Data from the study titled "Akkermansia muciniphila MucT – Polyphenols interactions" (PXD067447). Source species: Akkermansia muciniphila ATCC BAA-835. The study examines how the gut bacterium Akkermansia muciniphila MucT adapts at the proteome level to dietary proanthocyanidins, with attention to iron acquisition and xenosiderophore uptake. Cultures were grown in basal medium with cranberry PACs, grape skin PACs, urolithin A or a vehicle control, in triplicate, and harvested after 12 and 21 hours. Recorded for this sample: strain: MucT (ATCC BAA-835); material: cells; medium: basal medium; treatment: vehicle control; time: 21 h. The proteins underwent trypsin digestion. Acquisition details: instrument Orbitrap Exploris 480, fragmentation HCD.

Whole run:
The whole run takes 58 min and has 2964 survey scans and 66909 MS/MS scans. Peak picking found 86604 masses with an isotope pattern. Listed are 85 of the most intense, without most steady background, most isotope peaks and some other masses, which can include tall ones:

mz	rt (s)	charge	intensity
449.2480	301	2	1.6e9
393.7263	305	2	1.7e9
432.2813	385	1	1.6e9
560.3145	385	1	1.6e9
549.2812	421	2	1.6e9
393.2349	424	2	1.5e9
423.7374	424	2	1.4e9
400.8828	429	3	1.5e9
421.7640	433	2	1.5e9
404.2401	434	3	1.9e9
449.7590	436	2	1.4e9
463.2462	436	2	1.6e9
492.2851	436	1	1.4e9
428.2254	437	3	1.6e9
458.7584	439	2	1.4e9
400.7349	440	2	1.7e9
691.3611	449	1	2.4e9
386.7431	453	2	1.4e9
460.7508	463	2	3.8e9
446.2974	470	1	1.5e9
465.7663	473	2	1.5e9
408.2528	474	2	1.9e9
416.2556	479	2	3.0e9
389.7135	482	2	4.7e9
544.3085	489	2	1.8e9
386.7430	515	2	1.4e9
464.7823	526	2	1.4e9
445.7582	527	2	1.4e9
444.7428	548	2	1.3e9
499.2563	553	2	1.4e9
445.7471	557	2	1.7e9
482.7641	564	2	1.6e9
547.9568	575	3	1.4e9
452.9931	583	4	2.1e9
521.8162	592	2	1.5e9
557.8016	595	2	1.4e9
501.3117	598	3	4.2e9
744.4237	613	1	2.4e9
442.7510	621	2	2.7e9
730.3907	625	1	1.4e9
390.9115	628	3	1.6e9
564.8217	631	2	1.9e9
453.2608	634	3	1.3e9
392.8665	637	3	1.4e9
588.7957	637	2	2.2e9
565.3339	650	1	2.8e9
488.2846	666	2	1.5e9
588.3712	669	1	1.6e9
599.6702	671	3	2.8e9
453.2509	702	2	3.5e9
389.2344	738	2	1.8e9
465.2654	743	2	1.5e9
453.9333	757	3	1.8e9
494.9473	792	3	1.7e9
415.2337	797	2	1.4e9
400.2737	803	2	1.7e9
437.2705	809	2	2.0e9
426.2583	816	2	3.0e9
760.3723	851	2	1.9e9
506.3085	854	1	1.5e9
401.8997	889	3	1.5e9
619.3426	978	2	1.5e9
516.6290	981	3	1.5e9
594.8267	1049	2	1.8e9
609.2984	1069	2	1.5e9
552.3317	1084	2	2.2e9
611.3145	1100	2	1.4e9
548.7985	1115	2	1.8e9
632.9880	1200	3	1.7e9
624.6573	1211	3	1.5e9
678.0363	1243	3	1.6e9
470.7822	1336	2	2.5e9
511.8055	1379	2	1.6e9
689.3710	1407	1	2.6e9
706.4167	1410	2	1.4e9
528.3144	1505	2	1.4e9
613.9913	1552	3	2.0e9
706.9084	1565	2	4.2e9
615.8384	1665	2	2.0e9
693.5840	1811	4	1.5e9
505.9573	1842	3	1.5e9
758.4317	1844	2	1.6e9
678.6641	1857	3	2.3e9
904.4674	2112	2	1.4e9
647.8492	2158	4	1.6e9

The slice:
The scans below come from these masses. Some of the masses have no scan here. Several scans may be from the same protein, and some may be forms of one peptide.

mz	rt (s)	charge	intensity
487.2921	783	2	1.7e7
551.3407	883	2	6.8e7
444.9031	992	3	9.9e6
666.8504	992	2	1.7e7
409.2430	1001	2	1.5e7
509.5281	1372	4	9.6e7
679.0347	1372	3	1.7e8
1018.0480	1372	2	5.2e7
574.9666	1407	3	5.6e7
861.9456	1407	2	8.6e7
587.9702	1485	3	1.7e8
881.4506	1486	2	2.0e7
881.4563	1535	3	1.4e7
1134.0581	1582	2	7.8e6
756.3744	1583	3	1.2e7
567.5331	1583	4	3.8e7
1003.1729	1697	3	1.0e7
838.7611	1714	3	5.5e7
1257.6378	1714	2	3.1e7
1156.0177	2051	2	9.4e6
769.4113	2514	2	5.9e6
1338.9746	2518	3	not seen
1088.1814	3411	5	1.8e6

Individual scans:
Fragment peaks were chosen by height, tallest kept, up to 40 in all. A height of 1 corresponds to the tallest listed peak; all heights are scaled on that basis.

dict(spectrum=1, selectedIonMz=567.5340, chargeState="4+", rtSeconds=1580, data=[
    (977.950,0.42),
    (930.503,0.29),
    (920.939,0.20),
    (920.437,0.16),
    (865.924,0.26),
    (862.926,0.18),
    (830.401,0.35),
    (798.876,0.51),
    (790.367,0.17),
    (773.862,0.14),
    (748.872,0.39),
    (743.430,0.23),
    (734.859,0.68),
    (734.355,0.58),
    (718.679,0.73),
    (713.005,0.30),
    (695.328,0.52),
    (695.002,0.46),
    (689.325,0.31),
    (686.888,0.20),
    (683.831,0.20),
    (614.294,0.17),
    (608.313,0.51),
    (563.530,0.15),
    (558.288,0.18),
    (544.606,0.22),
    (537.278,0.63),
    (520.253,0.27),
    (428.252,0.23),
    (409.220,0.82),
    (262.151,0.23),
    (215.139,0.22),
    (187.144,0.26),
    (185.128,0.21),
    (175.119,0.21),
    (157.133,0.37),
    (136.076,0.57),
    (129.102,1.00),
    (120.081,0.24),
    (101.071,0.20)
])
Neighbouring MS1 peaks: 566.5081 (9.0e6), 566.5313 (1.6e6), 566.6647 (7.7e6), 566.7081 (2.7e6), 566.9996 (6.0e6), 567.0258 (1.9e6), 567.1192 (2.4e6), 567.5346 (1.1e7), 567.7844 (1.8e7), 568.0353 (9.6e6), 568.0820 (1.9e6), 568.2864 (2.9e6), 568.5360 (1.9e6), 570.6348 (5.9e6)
Peak identities: 175.119 y1; 262.151 y2; 409.220 y3; 537.278 y4; 608.313 y5; 683.831 y10++; 734.355 y11++; 798.876 y12++; 862.926 y13++; 920.437 y14++; 977.950 y15++; 695.002 y16+++; 718.679 y17+++; 185.128 b2; 428.252 b4; 748.872 b12++; 830.401 b13++; 865.924 b14++; 520.253 y4-NH3; 790.367 y12-NH3++; 920.939 b15-H2O++; 157.133 a2; 101.071 immonium Q; 120.081 immonium F; 136.076 immonium Y; 734.859 y11++ isotope
Match: LAKDDKETYREFYAQFSR (0.99)
From: Chaperone protein HtpG (htpG, B2UP42)

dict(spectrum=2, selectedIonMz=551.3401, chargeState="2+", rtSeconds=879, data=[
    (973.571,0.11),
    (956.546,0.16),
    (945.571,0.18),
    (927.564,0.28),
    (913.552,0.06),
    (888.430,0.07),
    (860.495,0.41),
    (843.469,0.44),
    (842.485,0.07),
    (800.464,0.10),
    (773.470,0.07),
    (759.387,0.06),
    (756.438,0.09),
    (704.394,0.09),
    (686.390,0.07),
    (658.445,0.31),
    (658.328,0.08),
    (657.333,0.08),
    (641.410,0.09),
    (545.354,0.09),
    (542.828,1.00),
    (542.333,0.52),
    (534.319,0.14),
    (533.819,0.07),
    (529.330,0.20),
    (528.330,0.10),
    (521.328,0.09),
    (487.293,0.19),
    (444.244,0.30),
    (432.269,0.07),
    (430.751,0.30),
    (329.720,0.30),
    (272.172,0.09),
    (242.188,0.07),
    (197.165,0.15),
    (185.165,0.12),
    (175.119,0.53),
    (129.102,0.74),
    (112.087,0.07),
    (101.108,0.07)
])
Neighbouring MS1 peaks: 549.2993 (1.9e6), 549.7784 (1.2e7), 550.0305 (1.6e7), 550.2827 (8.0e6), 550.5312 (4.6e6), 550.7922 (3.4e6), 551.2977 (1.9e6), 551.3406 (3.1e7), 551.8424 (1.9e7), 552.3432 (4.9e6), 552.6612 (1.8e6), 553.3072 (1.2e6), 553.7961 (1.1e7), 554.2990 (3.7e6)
Peak identities: 175.119 y1; 432.269 y3; 545.354 y4; 658.445 y5; 329.720 y5++; 773.470 y6; 860.495 y7; 430.751 y7++; 973.571 y8; 487.293 y8++; 242.188 b2; 444.244 b4; 927.564 b8; 528.330 y4-NH3; 641.410 y5-NH3; 756.438 y6-NH3; 842.485 y7-H2O; 843.469 y7-NH3; 956.546 y8-NH3; 101.108 a1; 542.333 p-H2O++; 542.828 p-NH3++; 112.087 immonium R-NH3
Match: KISDIITRR (0.99)
From: Chaperone protein HtpG (htpG, B2UP42)

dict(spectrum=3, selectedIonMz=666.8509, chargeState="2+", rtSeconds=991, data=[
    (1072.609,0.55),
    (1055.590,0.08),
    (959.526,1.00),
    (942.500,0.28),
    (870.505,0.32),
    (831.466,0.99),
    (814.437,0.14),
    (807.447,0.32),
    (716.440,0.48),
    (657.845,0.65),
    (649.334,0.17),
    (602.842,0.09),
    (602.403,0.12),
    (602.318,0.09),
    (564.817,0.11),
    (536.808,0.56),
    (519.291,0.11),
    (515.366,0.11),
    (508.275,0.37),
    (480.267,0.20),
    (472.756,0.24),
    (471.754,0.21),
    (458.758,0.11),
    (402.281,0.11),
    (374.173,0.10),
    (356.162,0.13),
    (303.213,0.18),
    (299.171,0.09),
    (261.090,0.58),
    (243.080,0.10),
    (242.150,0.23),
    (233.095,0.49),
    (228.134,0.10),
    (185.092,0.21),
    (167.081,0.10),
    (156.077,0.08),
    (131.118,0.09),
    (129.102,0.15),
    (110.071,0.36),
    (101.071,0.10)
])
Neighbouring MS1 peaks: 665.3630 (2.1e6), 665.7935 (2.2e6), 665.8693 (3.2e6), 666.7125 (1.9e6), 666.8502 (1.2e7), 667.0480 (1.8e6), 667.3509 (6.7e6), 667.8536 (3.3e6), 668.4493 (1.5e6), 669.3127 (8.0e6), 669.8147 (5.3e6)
Peak identities: 303.213 y2; 402.281 y3; 515.366 y4; 602.403 y5; 716.440 y6; 831.466 y7; 959.526 y8; 480.267 y8++; 1072.609 y9; 536.808 y9++; 261.090 b2; 374.173 b3; 129.102 y1-H2O; 814.437 y7-NH3; 942.500 y8-NH3; 471.754 y8-NH3++; 1055.590 y9-NH3; 243.080 b2-H2O; 356.162 b3-H2O; 233.095 a2; 657.845 p-H2O++; 242.150 int. LQ; 101.071 immonium Q
Match: EMLQDNSLVRK (0.99)
From: Chaperone protein HtpG (htpG, B2UP42)

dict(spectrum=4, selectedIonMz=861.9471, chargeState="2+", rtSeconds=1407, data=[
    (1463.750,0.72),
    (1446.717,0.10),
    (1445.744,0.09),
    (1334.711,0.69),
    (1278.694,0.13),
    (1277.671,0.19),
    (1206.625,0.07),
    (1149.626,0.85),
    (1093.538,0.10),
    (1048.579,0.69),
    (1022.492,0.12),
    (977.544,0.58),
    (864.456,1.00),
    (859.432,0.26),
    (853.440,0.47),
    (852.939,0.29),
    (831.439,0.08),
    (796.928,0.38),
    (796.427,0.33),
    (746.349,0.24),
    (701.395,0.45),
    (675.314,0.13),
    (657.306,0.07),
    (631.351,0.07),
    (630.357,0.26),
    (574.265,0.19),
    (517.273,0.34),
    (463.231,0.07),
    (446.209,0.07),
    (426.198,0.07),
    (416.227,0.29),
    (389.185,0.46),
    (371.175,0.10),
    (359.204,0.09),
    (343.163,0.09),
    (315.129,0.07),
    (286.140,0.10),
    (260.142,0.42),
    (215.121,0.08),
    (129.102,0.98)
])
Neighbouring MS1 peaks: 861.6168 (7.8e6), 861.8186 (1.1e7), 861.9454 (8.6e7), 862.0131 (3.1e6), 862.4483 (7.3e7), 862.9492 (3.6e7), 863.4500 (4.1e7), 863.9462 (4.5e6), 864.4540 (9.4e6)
Peak identities: 359.204 y3; 416.227 y4; 517.273 y5; 630.357 y6; 701.395 y7; 864.456 y8; 977.544 y9; 1048.579 y10; 1149.626 y11; 1277.671 y12; 1334.711 y13; 1463.750 y14; 796.427 y15++; 260.142 b2; 389.185 b3; 446.209 b4; 574.265 b5; 675.314 b6; 746.349 b7; 859.432 b8; 1022.492 b9; 1093.538 b10; 1206.625 b11; 1445.744 y14-H2O; 1446.717 y14-NH3; 371.175 b3-H2O; 657.306 b6-H2O; 831.439 a8; 852.939 p-H2O++; 853.440 p-NH3++; 315.129 int. EGQ; 343.163 int. TGPS; 796.928 y15++ isotope
Match: MKEGQTAIYALTGPSR (0.99)
From: Chaperone protein HtpG (htpG, B2UP42)

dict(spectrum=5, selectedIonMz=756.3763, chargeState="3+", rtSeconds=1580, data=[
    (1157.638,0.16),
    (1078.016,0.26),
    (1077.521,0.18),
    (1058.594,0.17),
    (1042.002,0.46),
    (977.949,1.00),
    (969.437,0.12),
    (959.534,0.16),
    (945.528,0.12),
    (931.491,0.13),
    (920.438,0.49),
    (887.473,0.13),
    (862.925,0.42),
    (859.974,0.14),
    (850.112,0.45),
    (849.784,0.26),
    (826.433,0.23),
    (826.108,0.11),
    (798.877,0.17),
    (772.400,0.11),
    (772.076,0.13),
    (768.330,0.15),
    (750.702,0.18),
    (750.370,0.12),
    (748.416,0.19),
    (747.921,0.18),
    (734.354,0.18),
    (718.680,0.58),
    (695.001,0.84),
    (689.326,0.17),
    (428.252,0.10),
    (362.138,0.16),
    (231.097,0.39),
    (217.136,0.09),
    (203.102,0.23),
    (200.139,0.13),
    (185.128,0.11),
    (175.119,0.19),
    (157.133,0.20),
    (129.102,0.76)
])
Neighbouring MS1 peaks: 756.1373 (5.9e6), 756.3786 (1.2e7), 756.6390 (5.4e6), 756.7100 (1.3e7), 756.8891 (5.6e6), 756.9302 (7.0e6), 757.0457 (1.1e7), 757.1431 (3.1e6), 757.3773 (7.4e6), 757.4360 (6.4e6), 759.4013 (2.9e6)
Same neutral mass as scan 1, in a different charge state and at about the same time. Recurring here: that scan's y1, y11++, y12++, y13++, y14++, y15++, y16+++ and y17+++.
Peak identities: 175.119 y1; 734.354 y11++; 798.877 y12++; 862.925 y13++; 920.438 y14++; 977.949 y15++; 1042.002 y16++; 695.001 y16+++; 1077.521 y17++; 718.680 y17+++; 185.128 b2; 428.252 b4; 969.437 y15-NH3++; 157.133 a2; 750.370 p-H2O+++; 750.702 p-NH3+++; 1078.016 y17++ isotope
Match: LAKDDKETYREFYAQFSR (0.90)
From: Chaperone protein HtpG (htpG, B2UP42)

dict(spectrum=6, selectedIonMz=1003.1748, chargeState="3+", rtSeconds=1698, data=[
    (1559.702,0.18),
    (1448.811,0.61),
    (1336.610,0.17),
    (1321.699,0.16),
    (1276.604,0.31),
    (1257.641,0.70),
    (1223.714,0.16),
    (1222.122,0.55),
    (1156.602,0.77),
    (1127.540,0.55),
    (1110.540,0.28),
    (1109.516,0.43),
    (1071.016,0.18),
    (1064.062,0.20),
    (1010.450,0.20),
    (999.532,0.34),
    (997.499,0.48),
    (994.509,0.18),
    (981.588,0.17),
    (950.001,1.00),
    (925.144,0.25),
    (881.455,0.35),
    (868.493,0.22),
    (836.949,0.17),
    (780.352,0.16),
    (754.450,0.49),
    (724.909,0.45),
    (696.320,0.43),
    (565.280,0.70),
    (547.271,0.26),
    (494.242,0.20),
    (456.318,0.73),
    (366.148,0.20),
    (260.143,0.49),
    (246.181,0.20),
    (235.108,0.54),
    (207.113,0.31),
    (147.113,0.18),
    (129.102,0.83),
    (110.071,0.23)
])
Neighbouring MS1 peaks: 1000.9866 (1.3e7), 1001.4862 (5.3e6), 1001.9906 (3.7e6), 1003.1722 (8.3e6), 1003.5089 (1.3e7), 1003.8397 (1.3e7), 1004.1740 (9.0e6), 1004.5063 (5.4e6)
Peak identities: 147.113 y1; 246.181 y2; 456.318 y4; 754.450 y7; 868.493 y8; 981.588 y9; 1223.714 y11; 1448.811 y13; 724.909 y13++; 836.949 y15++; 950.001 y17++; 999.532 y18++; 1064.062 y19++; 1156.602 y21++; 1222.122 y22++; 1257.641 y23++; 1321.699 y24++; 881.455 y24+++; 925.144 y25+++; 235.108 b2; 366.148 b3; 494.242 b4; 565.280 b5; 696.320 b6; 1010.450 b9; 1109.516 b10; 1559.702 b14; 780.352 b14++; 1127.540 b20++; 1276.604 b23++; 129.102 y1-H2O; 547.271 b5-H2O; 207.113 a2; 997.499 p-NH3+++; 260.143 int. MK; 110.071 immonium H
Match: AYMKAMGQEVPESHPQLELNPSNPLVK (0.99)
From: Chaperone protein HtpG (htpG, B2UP42)

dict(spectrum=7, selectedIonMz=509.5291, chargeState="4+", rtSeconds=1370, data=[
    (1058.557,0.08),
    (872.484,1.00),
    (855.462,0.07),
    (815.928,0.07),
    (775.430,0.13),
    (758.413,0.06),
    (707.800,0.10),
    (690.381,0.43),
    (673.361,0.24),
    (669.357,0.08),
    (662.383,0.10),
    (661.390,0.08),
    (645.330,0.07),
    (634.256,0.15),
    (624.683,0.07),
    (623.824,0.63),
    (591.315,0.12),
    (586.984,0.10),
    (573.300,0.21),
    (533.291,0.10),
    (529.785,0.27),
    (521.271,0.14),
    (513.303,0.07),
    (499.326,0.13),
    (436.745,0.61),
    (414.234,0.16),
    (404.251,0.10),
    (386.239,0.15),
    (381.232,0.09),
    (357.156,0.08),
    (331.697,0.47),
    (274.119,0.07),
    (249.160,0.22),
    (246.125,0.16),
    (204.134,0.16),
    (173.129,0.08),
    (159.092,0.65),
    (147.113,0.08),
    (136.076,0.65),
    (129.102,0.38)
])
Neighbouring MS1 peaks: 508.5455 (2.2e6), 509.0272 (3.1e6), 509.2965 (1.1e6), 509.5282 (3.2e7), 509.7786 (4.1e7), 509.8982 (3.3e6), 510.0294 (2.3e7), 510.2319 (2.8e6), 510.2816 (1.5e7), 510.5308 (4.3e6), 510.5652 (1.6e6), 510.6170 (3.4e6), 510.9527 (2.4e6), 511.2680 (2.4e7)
Peak identities: 147.113 y1; 204.134 y2; 404.251 y4; 533.291 y5; 661.390 y6; 775.430 y7; 872.484 y8; 436.745 y8++; 1058.557 y9; 529.785 y9++; 573.300 y10++; 623.824 y11++; 673.361 y12++; 815.928 y15++; 586.984 y16+++; 624.683 y17+++; 591.315 b5; 690.381 b6; 129.102 y1-H2O; 386.239 y4-H2O; 855.462 y8-NH3; 521.271 y9-NH3++; 249.160 a2; 662.383 a6; 246.125 int. SW-CO; 274.119 int. SW; 414.234 int. KEGV; 669.357 int. PNKESL; 136.076 immonium Y; 159.092 immonium W
Match: YLKEGVVTSWPNKESLGK (0.99)
From: Chaperone protein HtpG (htpG, B2UP42)

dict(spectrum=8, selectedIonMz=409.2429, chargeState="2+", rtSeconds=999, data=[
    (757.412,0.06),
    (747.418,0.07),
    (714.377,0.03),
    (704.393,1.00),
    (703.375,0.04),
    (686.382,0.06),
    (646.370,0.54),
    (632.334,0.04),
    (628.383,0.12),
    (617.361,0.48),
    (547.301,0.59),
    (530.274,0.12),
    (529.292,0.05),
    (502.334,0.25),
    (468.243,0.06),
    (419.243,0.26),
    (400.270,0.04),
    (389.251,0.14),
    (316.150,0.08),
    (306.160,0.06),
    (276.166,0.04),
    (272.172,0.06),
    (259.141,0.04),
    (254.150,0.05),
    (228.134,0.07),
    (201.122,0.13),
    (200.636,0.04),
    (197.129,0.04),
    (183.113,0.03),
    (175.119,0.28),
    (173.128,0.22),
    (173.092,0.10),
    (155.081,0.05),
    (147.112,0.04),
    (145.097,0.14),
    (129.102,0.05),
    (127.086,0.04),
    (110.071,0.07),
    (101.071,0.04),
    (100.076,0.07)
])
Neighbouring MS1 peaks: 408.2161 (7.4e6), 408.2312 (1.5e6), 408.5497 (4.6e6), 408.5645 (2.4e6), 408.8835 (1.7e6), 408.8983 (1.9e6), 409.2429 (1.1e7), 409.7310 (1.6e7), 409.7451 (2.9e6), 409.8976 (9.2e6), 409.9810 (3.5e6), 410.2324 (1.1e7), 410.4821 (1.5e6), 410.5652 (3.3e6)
Peak identities: 175.119 y1; 276.166 y2; 389.251 y3; 502.334 y4; 617.361 y5; 704.393 y6; 201.122 b2; 316.150 b3; 259.141 y2-NH3; 686.382 y6-H2O; 183.113 b2-H2O; 173.128 a2
Match: ISDIITR (0.99)
From: Chaperone protein HtpG (htpG, B2UP42)

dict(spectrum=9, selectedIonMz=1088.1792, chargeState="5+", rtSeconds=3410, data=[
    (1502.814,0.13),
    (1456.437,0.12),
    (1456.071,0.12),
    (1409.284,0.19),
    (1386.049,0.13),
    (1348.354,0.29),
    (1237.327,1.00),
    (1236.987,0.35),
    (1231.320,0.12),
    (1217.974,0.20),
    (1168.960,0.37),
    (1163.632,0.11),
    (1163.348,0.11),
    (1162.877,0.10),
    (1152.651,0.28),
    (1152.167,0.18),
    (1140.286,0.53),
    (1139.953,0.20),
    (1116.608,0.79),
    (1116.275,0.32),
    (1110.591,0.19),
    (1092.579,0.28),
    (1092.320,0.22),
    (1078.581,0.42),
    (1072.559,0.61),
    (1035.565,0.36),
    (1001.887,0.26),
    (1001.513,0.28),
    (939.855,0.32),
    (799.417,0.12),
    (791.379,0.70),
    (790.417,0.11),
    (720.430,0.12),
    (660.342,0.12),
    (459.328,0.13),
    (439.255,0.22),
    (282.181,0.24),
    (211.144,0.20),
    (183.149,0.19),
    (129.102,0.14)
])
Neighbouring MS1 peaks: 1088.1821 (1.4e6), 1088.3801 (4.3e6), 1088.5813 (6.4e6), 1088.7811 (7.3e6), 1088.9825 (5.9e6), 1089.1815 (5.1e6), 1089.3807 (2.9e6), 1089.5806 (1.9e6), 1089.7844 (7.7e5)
Peak identities: nothing assigned
Match: no reliable match

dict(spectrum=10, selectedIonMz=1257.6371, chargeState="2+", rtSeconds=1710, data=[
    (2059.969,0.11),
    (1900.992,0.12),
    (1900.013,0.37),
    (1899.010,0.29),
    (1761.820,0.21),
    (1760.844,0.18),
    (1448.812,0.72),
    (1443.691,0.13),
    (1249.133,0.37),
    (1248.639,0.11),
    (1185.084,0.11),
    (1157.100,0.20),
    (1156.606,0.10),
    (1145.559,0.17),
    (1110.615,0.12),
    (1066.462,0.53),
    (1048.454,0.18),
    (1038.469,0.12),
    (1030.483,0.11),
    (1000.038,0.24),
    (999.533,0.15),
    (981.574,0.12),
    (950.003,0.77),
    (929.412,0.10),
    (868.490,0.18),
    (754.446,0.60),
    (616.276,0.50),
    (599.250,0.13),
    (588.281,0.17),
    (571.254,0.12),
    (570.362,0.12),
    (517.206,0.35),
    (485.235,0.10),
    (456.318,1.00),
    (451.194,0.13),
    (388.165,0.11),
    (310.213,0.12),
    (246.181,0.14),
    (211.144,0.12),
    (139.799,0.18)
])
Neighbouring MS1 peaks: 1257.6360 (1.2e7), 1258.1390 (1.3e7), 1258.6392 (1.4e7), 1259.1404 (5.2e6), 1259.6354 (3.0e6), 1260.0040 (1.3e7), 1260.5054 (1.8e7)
Compared with scan 6, this peptide measures about 493.24 Da lighter. Shared peaks include that scan's y4, y7, y8, y9, y13, y17++, y18++ and y21++. Shifted by that mass: that scan's b9 to 517.206 (b5 here), b10 to 616.276 (b6 here), b14 to 1066.462 (b10 here).
Peak identities: 246.181 y2; 456.318 y4; 570.362 y5; 754.446 y7; 868.490 y8; 981.574 y9; 1110.615 y10; 1448.812 y13; 1899.010 y17; 950.003 y17++; 999.533 y18++; 1156.606 y21++; 388.165 b4; 517.206 b5; 616.276 b6; 929.412 b9; 1066.462 b10; 1760.844 b16; 599.250 b6-NH3; 1048.454 b10-H2O; 588.281 a6; 1038.469 a10; 1248.639 p-H2O++; 1249.133 p-NH3++; 211.144 int. PL; 310.213 int. PLV; 451.194 int. PESH; 1000.038 y18++ isotope; 1157.100 y21++ isotope; 1900.013 y17 isotope
Match: AMGQEVPESHPQLELNPSNPLVK (0.99)
From: Chaperone protein HtpG (htpG, B2UP42)

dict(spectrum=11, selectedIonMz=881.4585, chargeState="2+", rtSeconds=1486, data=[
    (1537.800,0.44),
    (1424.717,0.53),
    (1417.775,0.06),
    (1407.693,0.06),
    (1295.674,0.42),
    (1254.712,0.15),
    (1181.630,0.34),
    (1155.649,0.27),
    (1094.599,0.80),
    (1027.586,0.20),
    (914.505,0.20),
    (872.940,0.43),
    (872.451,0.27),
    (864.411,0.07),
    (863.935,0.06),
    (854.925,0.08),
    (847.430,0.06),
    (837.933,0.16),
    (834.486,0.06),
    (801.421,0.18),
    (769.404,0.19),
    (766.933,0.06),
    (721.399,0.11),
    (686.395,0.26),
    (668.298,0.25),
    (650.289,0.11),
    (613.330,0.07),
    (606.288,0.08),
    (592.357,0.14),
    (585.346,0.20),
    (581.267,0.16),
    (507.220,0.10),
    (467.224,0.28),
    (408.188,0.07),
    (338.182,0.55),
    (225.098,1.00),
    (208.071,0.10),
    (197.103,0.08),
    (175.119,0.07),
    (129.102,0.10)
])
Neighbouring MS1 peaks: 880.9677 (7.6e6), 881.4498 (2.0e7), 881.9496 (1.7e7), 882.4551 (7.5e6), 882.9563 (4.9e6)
Peak identities: 175.119 y1; 592.357 y5; 721.399 y6; 834.486 y7; 1094.599 y9; 1181.630 y10; 1295.674 y11; 1424.717 y12; 1537.800 y13; 769.404 y13++; 837.933 y14++; 225.098 b2; 338.182 b3; 467.224 b4; 581.267 b5; 668.298 b6; 1407.693 y12-NH3; 650.289 b6-H2O; 197.103 a2; 872.451 p-H2O++; 872.940 p-NH3++
Match: SHLENSPYLEAFKAR (0.90)
From: Chaperone protein HtpG (htpG, B2UP42)
Probably mixed in: AGSQYVQLLDTPANRK, charge 2, m/z 880.97; its peaks: 507.220 b5; 585.346 y5; 606.288 b6; 686.395 y6; 801.421 y7; 847.430 b8; 914.505 y8; 1027.586 y9; 1155.649 y10; 1254.712 y11; 1417.775 y12

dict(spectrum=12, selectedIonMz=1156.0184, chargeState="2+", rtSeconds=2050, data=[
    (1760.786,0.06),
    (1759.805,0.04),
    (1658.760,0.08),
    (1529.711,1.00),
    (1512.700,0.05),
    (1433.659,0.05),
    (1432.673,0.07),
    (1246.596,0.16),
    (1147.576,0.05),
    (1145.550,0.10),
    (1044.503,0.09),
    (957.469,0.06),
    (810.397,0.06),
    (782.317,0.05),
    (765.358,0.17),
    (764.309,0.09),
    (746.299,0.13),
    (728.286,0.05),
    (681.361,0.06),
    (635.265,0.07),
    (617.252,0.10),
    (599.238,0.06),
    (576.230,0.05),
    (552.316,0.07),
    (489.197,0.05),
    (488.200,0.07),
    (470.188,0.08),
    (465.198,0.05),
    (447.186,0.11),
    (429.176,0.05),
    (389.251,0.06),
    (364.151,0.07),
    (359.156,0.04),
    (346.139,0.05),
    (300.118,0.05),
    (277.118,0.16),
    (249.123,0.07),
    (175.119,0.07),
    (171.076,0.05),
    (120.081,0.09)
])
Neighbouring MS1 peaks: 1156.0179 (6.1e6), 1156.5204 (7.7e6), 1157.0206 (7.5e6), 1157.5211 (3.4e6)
Peak identities: 175.119 y1; 389.251 y3; 552.316 y4; 681.361 y5; 810.397 y6; 957.469 y7; 1044.503 y8; 1145.550 y9; 1246.596 y10; 1432.673 y12; 1529.711 y13; 765.358 y13++; 1658.760 y14; 1759.805 y15; 277.118 b2; 364.151 b3; 465.198 b4; 782.317 b7; 1512.700 y13-NH3; 346.139 b3-H2O; 447.186 b4-H2O; 635.265 b6-H2O; 764.309 b7-H2O; 249.123 a2; 120.081 immonium F
Match: FESTSTEPGETTSFEEYLTR (0.99)
From: Chaperone protein HtpG (htpG, B2UP42)

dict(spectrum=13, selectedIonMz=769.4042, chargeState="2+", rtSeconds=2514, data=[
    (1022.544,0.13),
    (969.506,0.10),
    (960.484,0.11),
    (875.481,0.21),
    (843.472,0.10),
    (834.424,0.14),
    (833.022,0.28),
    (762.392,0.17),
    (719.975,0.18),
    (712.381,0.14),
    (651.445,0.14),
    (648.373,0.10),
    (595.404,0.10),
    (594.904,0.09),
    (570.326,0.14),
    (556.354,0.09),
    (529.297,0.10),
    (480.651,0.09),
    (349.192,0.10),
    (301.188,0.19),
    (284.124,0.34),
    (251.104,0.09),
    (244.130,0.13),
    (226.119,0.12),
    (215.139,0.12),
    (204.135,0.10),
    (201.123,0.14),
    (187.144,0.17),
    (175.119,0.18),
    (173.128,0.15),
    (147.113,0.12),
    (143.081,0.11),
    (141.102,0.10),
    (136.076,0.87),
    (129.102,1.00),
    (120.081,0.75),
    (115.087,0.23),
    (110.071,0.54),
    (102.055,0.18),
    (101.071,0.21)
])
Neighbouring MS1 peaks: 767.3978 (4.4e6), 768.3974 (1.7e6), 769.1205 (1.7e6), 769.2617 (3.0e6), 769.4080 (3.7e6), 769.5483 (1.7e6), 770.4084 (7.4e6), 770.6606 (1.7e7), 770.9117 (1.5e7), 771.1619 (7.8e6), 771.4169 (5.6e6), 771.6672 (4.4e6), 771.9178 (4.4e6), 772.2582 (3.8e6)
Peak identities: nothing assigned
Match: no peptide assigned

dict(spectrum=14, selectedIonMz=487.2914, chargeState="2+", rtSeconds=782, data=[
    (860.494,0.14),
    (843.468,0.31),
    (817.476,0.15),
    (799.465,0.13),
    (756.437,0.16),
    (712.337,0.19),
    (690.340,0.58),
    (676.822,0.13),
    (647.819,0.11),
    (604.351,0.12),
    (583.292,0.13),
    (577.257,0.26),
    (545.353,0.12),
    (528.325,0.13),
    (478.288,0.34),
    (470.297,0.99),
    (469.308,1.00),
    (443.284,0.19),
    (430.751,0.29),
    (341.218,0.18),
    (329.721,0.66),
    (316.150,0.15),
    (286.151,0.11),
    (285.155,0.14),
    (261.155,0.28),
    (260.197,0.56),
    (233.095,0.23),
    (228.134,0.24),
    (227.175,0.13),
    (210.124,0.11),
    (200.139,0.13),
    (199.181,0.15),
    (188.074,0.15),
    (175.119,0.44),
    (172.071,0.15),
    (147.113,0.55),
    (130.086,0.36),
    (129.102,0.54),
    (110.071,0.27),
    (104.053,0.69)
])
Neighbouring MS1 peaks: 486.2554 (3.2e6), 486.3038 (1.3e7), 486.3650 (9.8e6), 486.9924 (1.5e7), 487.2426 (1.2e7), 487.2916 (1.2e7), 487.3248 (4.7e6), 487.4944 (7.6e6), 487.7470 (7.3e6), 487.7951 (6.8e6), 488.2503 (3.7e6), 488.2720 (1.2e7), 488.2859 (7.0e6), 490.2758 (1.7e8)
Compared with scan 2, this peptide measures about 128.10 Da lighter. The peaks in common include that scan's y1, y4, y5++, y7 and y7++. Moved by the same mass: that scan's b4 to 316.150 (b3 here), b8 to 799.465 (b7 here).
Peak identities: 175.119 y1; 545.353 y4; 329.721 y5++; 860.494 y7; 430.751 y7++; 316.150 b3; 799.465 b7; 528.325 y4-NH3; 756.437 y6-NH3; 843.468 y7-NH3; 478.288 p-H2O++
Match: ISDIITRR (0.99)
From: Chaperone protein HtpG (htpG, B2UP42)

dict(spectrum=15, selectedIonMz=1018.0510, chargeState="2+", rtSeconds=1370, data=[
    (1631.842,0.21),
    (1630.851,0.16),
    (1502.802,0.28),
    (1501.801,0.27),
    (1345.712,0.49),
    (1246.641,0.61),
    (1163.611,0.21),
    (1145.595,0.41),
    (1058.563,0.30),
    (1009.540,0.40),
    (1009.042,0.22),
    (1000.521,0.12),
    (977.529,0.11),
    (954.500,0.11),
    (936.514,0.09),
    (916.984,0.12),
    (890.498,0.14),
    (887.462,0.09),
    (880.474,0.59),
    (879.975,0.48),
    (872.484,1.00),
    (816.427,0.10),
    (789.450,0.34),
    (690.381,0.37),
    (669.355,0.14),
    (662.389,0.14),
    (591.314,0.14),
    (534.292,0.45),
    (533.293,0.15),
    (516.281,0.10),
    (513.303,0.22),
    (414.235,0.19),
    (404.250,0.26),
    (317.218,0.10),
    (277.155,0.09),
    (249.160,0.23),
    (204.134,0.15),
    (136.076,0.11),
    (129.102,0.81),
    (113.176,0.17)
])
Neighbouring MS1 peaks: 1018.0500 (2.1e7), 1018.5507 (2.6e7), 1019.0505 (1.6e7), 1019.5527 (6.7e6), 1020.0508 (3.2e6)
The same neutral mass as scan 7, at another charge and at about the same time. Recurring here: that scan's b5, b6, y2, y4, y5, y8 and y9.
Peak identities: 204.134 y2; 317.218 y3; 404.250 y4; 533.293 y5; 872.484 y8; 1058.563 y9; 1145.595 y10; 1246.641 y11; 1345.712 y12; 1501.801 y14; 1630.851 y15; 879.975 y16++; 936.514 y17++; 277.155 b2; 534.292 b4; 591.314 b5; 690.381 b6; 789.450 b7; 890.498 b8; 977.529 b9; 1163.611 b10; 1502.802 b13; 1631.842 b14; 816.427 b14++; 129.102 y1-H2O; 516.281 b4-H2O; 249.160 a2; 662.389 a6; 1009.042 p-H2O++; 1009.540 p-NH3++; 414.235 int. KEGV; 669.355 int. PNKESL; 136.076 immonium Y; 880.474 y16++ isotope
Match: YLKEGVVTSWPNKESLGK (0.99)
From: Chaperone protein HtpG (htpG, B2UP42)

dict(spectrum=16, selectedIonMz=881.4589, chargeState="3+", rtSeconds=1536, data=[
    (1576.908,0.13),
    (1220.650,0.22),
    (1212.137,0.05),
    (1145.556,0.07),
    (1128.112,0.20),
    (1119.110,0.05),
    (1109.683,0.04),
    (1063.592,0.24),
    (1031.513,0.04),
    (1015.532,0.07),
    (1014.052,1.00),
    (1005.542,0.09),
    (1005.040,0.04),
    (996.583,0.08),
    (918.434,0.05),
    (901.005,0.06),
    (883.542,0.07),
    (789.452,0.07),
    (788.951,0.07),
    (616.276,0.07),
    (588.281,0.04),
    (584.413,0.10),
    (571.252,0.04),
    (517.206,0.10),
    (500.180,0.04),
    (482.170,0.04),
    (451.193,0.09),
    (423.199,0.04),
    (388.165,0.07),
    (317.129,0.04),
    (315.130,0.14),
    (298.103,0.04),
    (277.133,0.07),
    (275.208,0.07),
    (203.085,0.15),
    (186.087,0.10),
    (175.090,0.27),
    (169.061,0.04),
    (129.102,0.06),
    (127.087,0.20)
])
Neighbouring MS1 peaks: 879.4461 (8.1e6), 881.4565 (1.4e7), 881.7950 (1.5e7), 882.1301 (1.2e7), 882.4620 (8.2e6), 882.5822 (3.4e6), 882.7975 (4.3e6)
Against scan 10, this peptide measures about 128.10 Da heavier. The peaks in common include that scan's b4, b5 and b6. Shifted by that mass, divided by the ion's charge: that scan's y4 to 584.413 (y5 here), y8 to 996.583 (y9 here), y13 to 1576.908 (y14 here), y17++ to 1014.052 (y18++ here), y18++ to 1063.592 (y19++ here).
Peak identities: 275.208 y2; 584.413 y5; 996.583 y9; 1576.908 y14; 788.951 y14++; 901.005 y16++; 1014.052 y18++; 1063.592 y19++; 1128.112 y20++; 1220.650 y22++; 203.085 b2; 388.165 b4; 517.206 b5; 616.276 b6; 129.102 y1-H2O; 1005.040 y18-H2O++; 1005.542 y18-NH3++; 1119.110 y20-H2O++; 1212.137 y22-NH3++; 500.180 b5-NH3; 175.090 a2; 588.281 a6; 186.087 int. GQ; 315.130 int. GQE; 317.129 int. MGQ; 451.193 int. PESH; 789.452 y14++ isotope
Match: AMGQEVPESHPQLELNPSNPLVKK (0.90)
From: Chaperone protein HtpG (htpG, B2UP42)

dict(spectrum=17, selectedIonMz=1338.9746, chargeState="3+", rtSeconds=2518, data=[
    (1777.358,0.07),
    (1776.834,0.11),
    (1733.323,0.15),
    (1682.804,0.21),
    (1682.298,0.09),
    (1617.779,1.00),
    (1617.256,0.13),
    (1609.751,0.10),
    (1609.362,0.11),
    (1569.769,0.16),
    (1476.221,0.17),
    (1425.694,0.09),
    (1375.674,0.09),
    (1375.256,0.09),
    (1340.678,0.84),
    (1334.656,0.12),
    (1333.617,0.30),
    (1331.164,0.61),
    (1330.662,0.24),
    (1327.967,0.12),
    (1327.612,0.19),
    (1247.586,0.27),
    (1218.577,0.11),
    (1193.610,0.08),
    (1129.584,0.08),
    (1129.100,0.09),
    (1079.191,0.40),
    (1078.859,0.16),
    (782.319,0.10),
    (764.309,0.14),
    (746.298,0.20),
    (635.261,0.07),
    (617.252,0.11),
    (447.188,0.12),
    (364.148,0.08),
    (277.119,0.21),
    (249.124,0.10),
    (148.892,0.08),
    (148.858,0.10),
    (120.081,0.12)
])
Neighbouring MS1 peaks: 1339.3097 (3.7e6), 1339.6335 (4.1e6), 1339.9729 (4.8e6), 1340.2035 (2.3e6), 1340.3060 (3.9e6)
Compared with scan 12, this peptide measures about 1703.88 Da heavier. Shared peaks include that scan's b2, b3 and b7.
Peak identities: 1331.164 y23++; 277.119 b2; 364.148 b3; 782.319 b7; 447.188 b4-H2O; 635.261 b6-H2O; 764.309 b7-H2O; 249.124 a2; 120.081 immonium F
Match: FESTSTEPGETTSFEEYLTRMKEGQTAIYALTGPSR (0.60)
From: Chaperone protein HtpG (htpG, B2UP42), if the peptide is right

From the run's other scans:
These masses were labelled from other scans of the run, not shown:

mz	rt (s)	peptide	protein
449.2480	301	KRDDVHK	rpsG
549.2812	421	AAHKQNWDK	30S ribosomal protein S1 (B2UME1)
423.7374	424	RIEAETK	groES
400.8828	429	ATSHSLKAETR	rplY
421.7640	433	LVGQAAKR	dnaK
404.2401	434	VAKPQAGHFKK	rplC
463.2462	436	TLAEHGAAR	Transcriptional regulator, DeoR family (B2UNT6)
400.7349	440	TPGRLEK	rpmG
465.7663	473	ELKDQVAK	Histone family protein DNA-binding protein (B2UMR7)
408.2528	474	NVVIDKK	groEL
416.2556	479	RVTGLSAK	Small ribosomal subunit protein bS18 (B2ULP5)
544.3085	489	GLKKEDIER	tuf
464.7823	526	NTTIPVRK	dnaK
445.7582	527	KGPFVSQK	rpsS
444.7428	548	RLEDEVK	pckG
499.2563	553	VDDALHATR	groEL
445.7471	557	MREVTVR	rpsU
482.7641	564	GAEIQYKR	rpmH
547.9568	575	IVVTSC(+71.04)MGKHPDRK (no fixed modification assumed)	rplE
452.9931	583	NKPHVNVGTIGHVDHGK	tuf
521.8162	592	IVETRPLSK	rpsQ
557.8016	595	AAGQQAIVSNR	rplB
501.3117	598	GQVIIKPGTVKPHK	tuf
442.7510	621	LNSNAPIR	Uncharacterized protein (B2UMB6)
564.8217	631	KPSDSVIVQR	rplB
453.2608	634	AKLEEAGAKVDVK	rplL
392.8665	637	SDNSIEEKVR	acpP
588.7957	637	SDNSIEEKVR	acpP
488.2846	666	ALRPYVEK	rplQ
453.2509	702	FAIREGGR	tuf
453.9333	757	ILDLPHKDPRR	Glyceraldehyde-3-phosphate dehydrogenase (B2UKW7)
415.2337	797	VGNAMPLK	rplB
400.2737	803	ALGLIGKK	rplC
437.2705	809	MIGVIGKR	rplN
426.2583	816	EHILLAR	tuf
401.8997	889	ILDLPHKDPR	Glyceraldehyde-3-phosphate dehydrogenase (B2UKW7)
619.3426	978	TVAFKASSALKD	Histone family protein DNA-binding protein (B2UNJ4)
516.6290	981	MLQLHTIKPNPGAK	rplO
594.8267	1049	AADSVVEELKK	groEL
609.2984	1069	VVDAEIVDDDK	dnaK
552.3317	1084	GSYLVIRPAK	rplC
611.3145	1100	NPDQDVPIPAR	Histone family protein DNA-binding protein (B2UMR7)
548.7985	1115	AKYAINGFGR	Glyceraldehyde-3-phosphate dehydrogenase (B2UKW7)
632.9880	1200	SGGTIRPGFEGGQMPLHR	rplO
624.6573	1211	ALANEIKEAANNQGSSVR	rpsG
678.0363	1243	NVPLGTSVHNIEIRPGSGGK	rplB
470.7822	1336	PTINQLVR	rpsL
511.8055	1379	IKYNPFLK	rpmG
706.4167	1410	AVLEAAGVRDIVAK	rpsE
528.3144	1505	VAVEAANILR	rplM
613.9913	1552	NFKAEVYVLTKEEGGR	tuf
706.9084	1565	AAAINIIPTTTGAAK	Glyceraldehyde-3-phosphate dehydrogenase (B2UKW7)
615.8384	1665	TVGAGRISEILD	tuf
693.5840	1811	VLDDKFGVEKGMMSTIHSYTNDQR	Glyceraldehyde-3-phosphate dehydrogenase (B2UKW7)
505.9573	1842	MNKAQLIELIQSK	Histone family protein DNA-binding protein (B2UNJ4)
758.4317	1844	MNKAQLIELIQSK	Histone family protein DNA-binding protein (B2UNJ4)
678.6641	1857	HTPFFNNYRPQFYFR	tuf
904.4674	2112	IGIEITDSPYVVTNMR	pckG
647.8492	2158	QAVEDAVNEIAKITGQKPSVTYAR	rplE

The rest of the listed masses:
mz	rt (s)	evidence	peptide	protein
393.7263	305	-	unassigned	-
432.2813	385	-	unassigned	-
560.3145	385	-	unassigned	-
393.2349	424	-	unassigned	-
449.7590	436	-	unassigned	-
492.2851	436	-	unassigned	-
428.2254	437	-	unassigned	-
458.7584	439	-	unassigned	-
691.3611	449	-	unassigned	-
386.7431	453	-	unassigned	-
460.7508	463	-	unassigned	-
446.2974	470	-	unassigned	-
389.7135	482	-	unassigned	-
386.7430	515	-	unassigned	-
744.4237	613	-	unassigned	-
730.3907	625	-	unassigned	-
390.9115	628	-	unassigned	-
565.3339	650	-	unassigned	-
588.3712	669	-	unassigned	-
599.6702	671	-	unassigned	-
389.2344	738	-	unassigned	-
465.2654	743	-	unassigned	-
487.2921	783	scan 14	ISDIITRR	htpG
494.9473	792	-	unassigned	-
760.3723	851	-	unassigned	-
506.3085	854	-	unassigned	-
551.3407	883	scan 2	KISDIITRR	htpG
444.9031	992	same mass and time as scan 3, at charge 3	EMLQDNSLVRK	htpG
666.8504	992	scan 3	EMLQDNSLVRK	htpG
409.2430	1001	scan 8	ISDIITR	htpG
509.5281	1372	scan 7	YLKEGVVTSWPNKESLGK	htpG
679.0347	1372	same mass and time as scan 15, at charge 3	YLKEGVVTSWPNKESLGK	htpG
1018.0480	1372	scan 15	YLKEGVVTSWPNKESLGK	htpG
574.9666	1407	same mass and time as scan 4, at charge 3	MKEGQTAIYALTGPSR	htpG
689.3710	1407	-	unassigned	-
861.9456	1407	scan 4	MKEGQTAIYALTGPSR	htpG
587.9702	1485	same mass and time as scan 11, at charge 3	SHLENSPYLEAFKAR	htpG
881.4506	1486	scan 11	SHLENSPYLEAFKAR	htpG
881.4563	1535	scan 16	AMGQEVPESHPQLELNPSNPLVKK	htpG
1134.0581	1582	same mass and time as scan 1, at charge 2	LAKDDKETYREFYAQFSR	htpG
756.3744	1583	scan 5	LAKDDKETYREFYAQFSR	htpG
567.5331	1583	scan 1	LAKDDKETYREFYAQFSR	htpG
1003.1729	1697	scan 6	AYMKAMGQEVPESHPQLELNPSNPLVK	htpG
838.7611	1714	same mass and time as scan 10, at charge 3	AMGQEVPESHPQLELNPSNPLVK	htpG
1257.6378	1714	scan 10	AMGQEVPESHPQLELNPSNPLVK	htpG
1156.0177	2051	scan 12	FESTSTEPGETTSFEEYLTR	htpG
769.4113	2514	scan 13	unassigned	-
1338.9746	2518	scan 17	FESTSTEPGETTSFEEYLTRMKEGQTAIYALTGPSR (uncertain)	htpG, if the peptide is right
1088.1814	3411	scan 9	unassigned	-

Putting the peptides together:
- Scans 1, 2, 3, 4, 5, 6, 7, 8, 10, 11, 12, 14, 15 and 16: 12 peptides of Chaperone protein HtpG (htpG, B2UP42). These scans cover residues 324-342, 350-385, 389-439 and 536-563 of its 613 residues. Scan 17 may belong here too.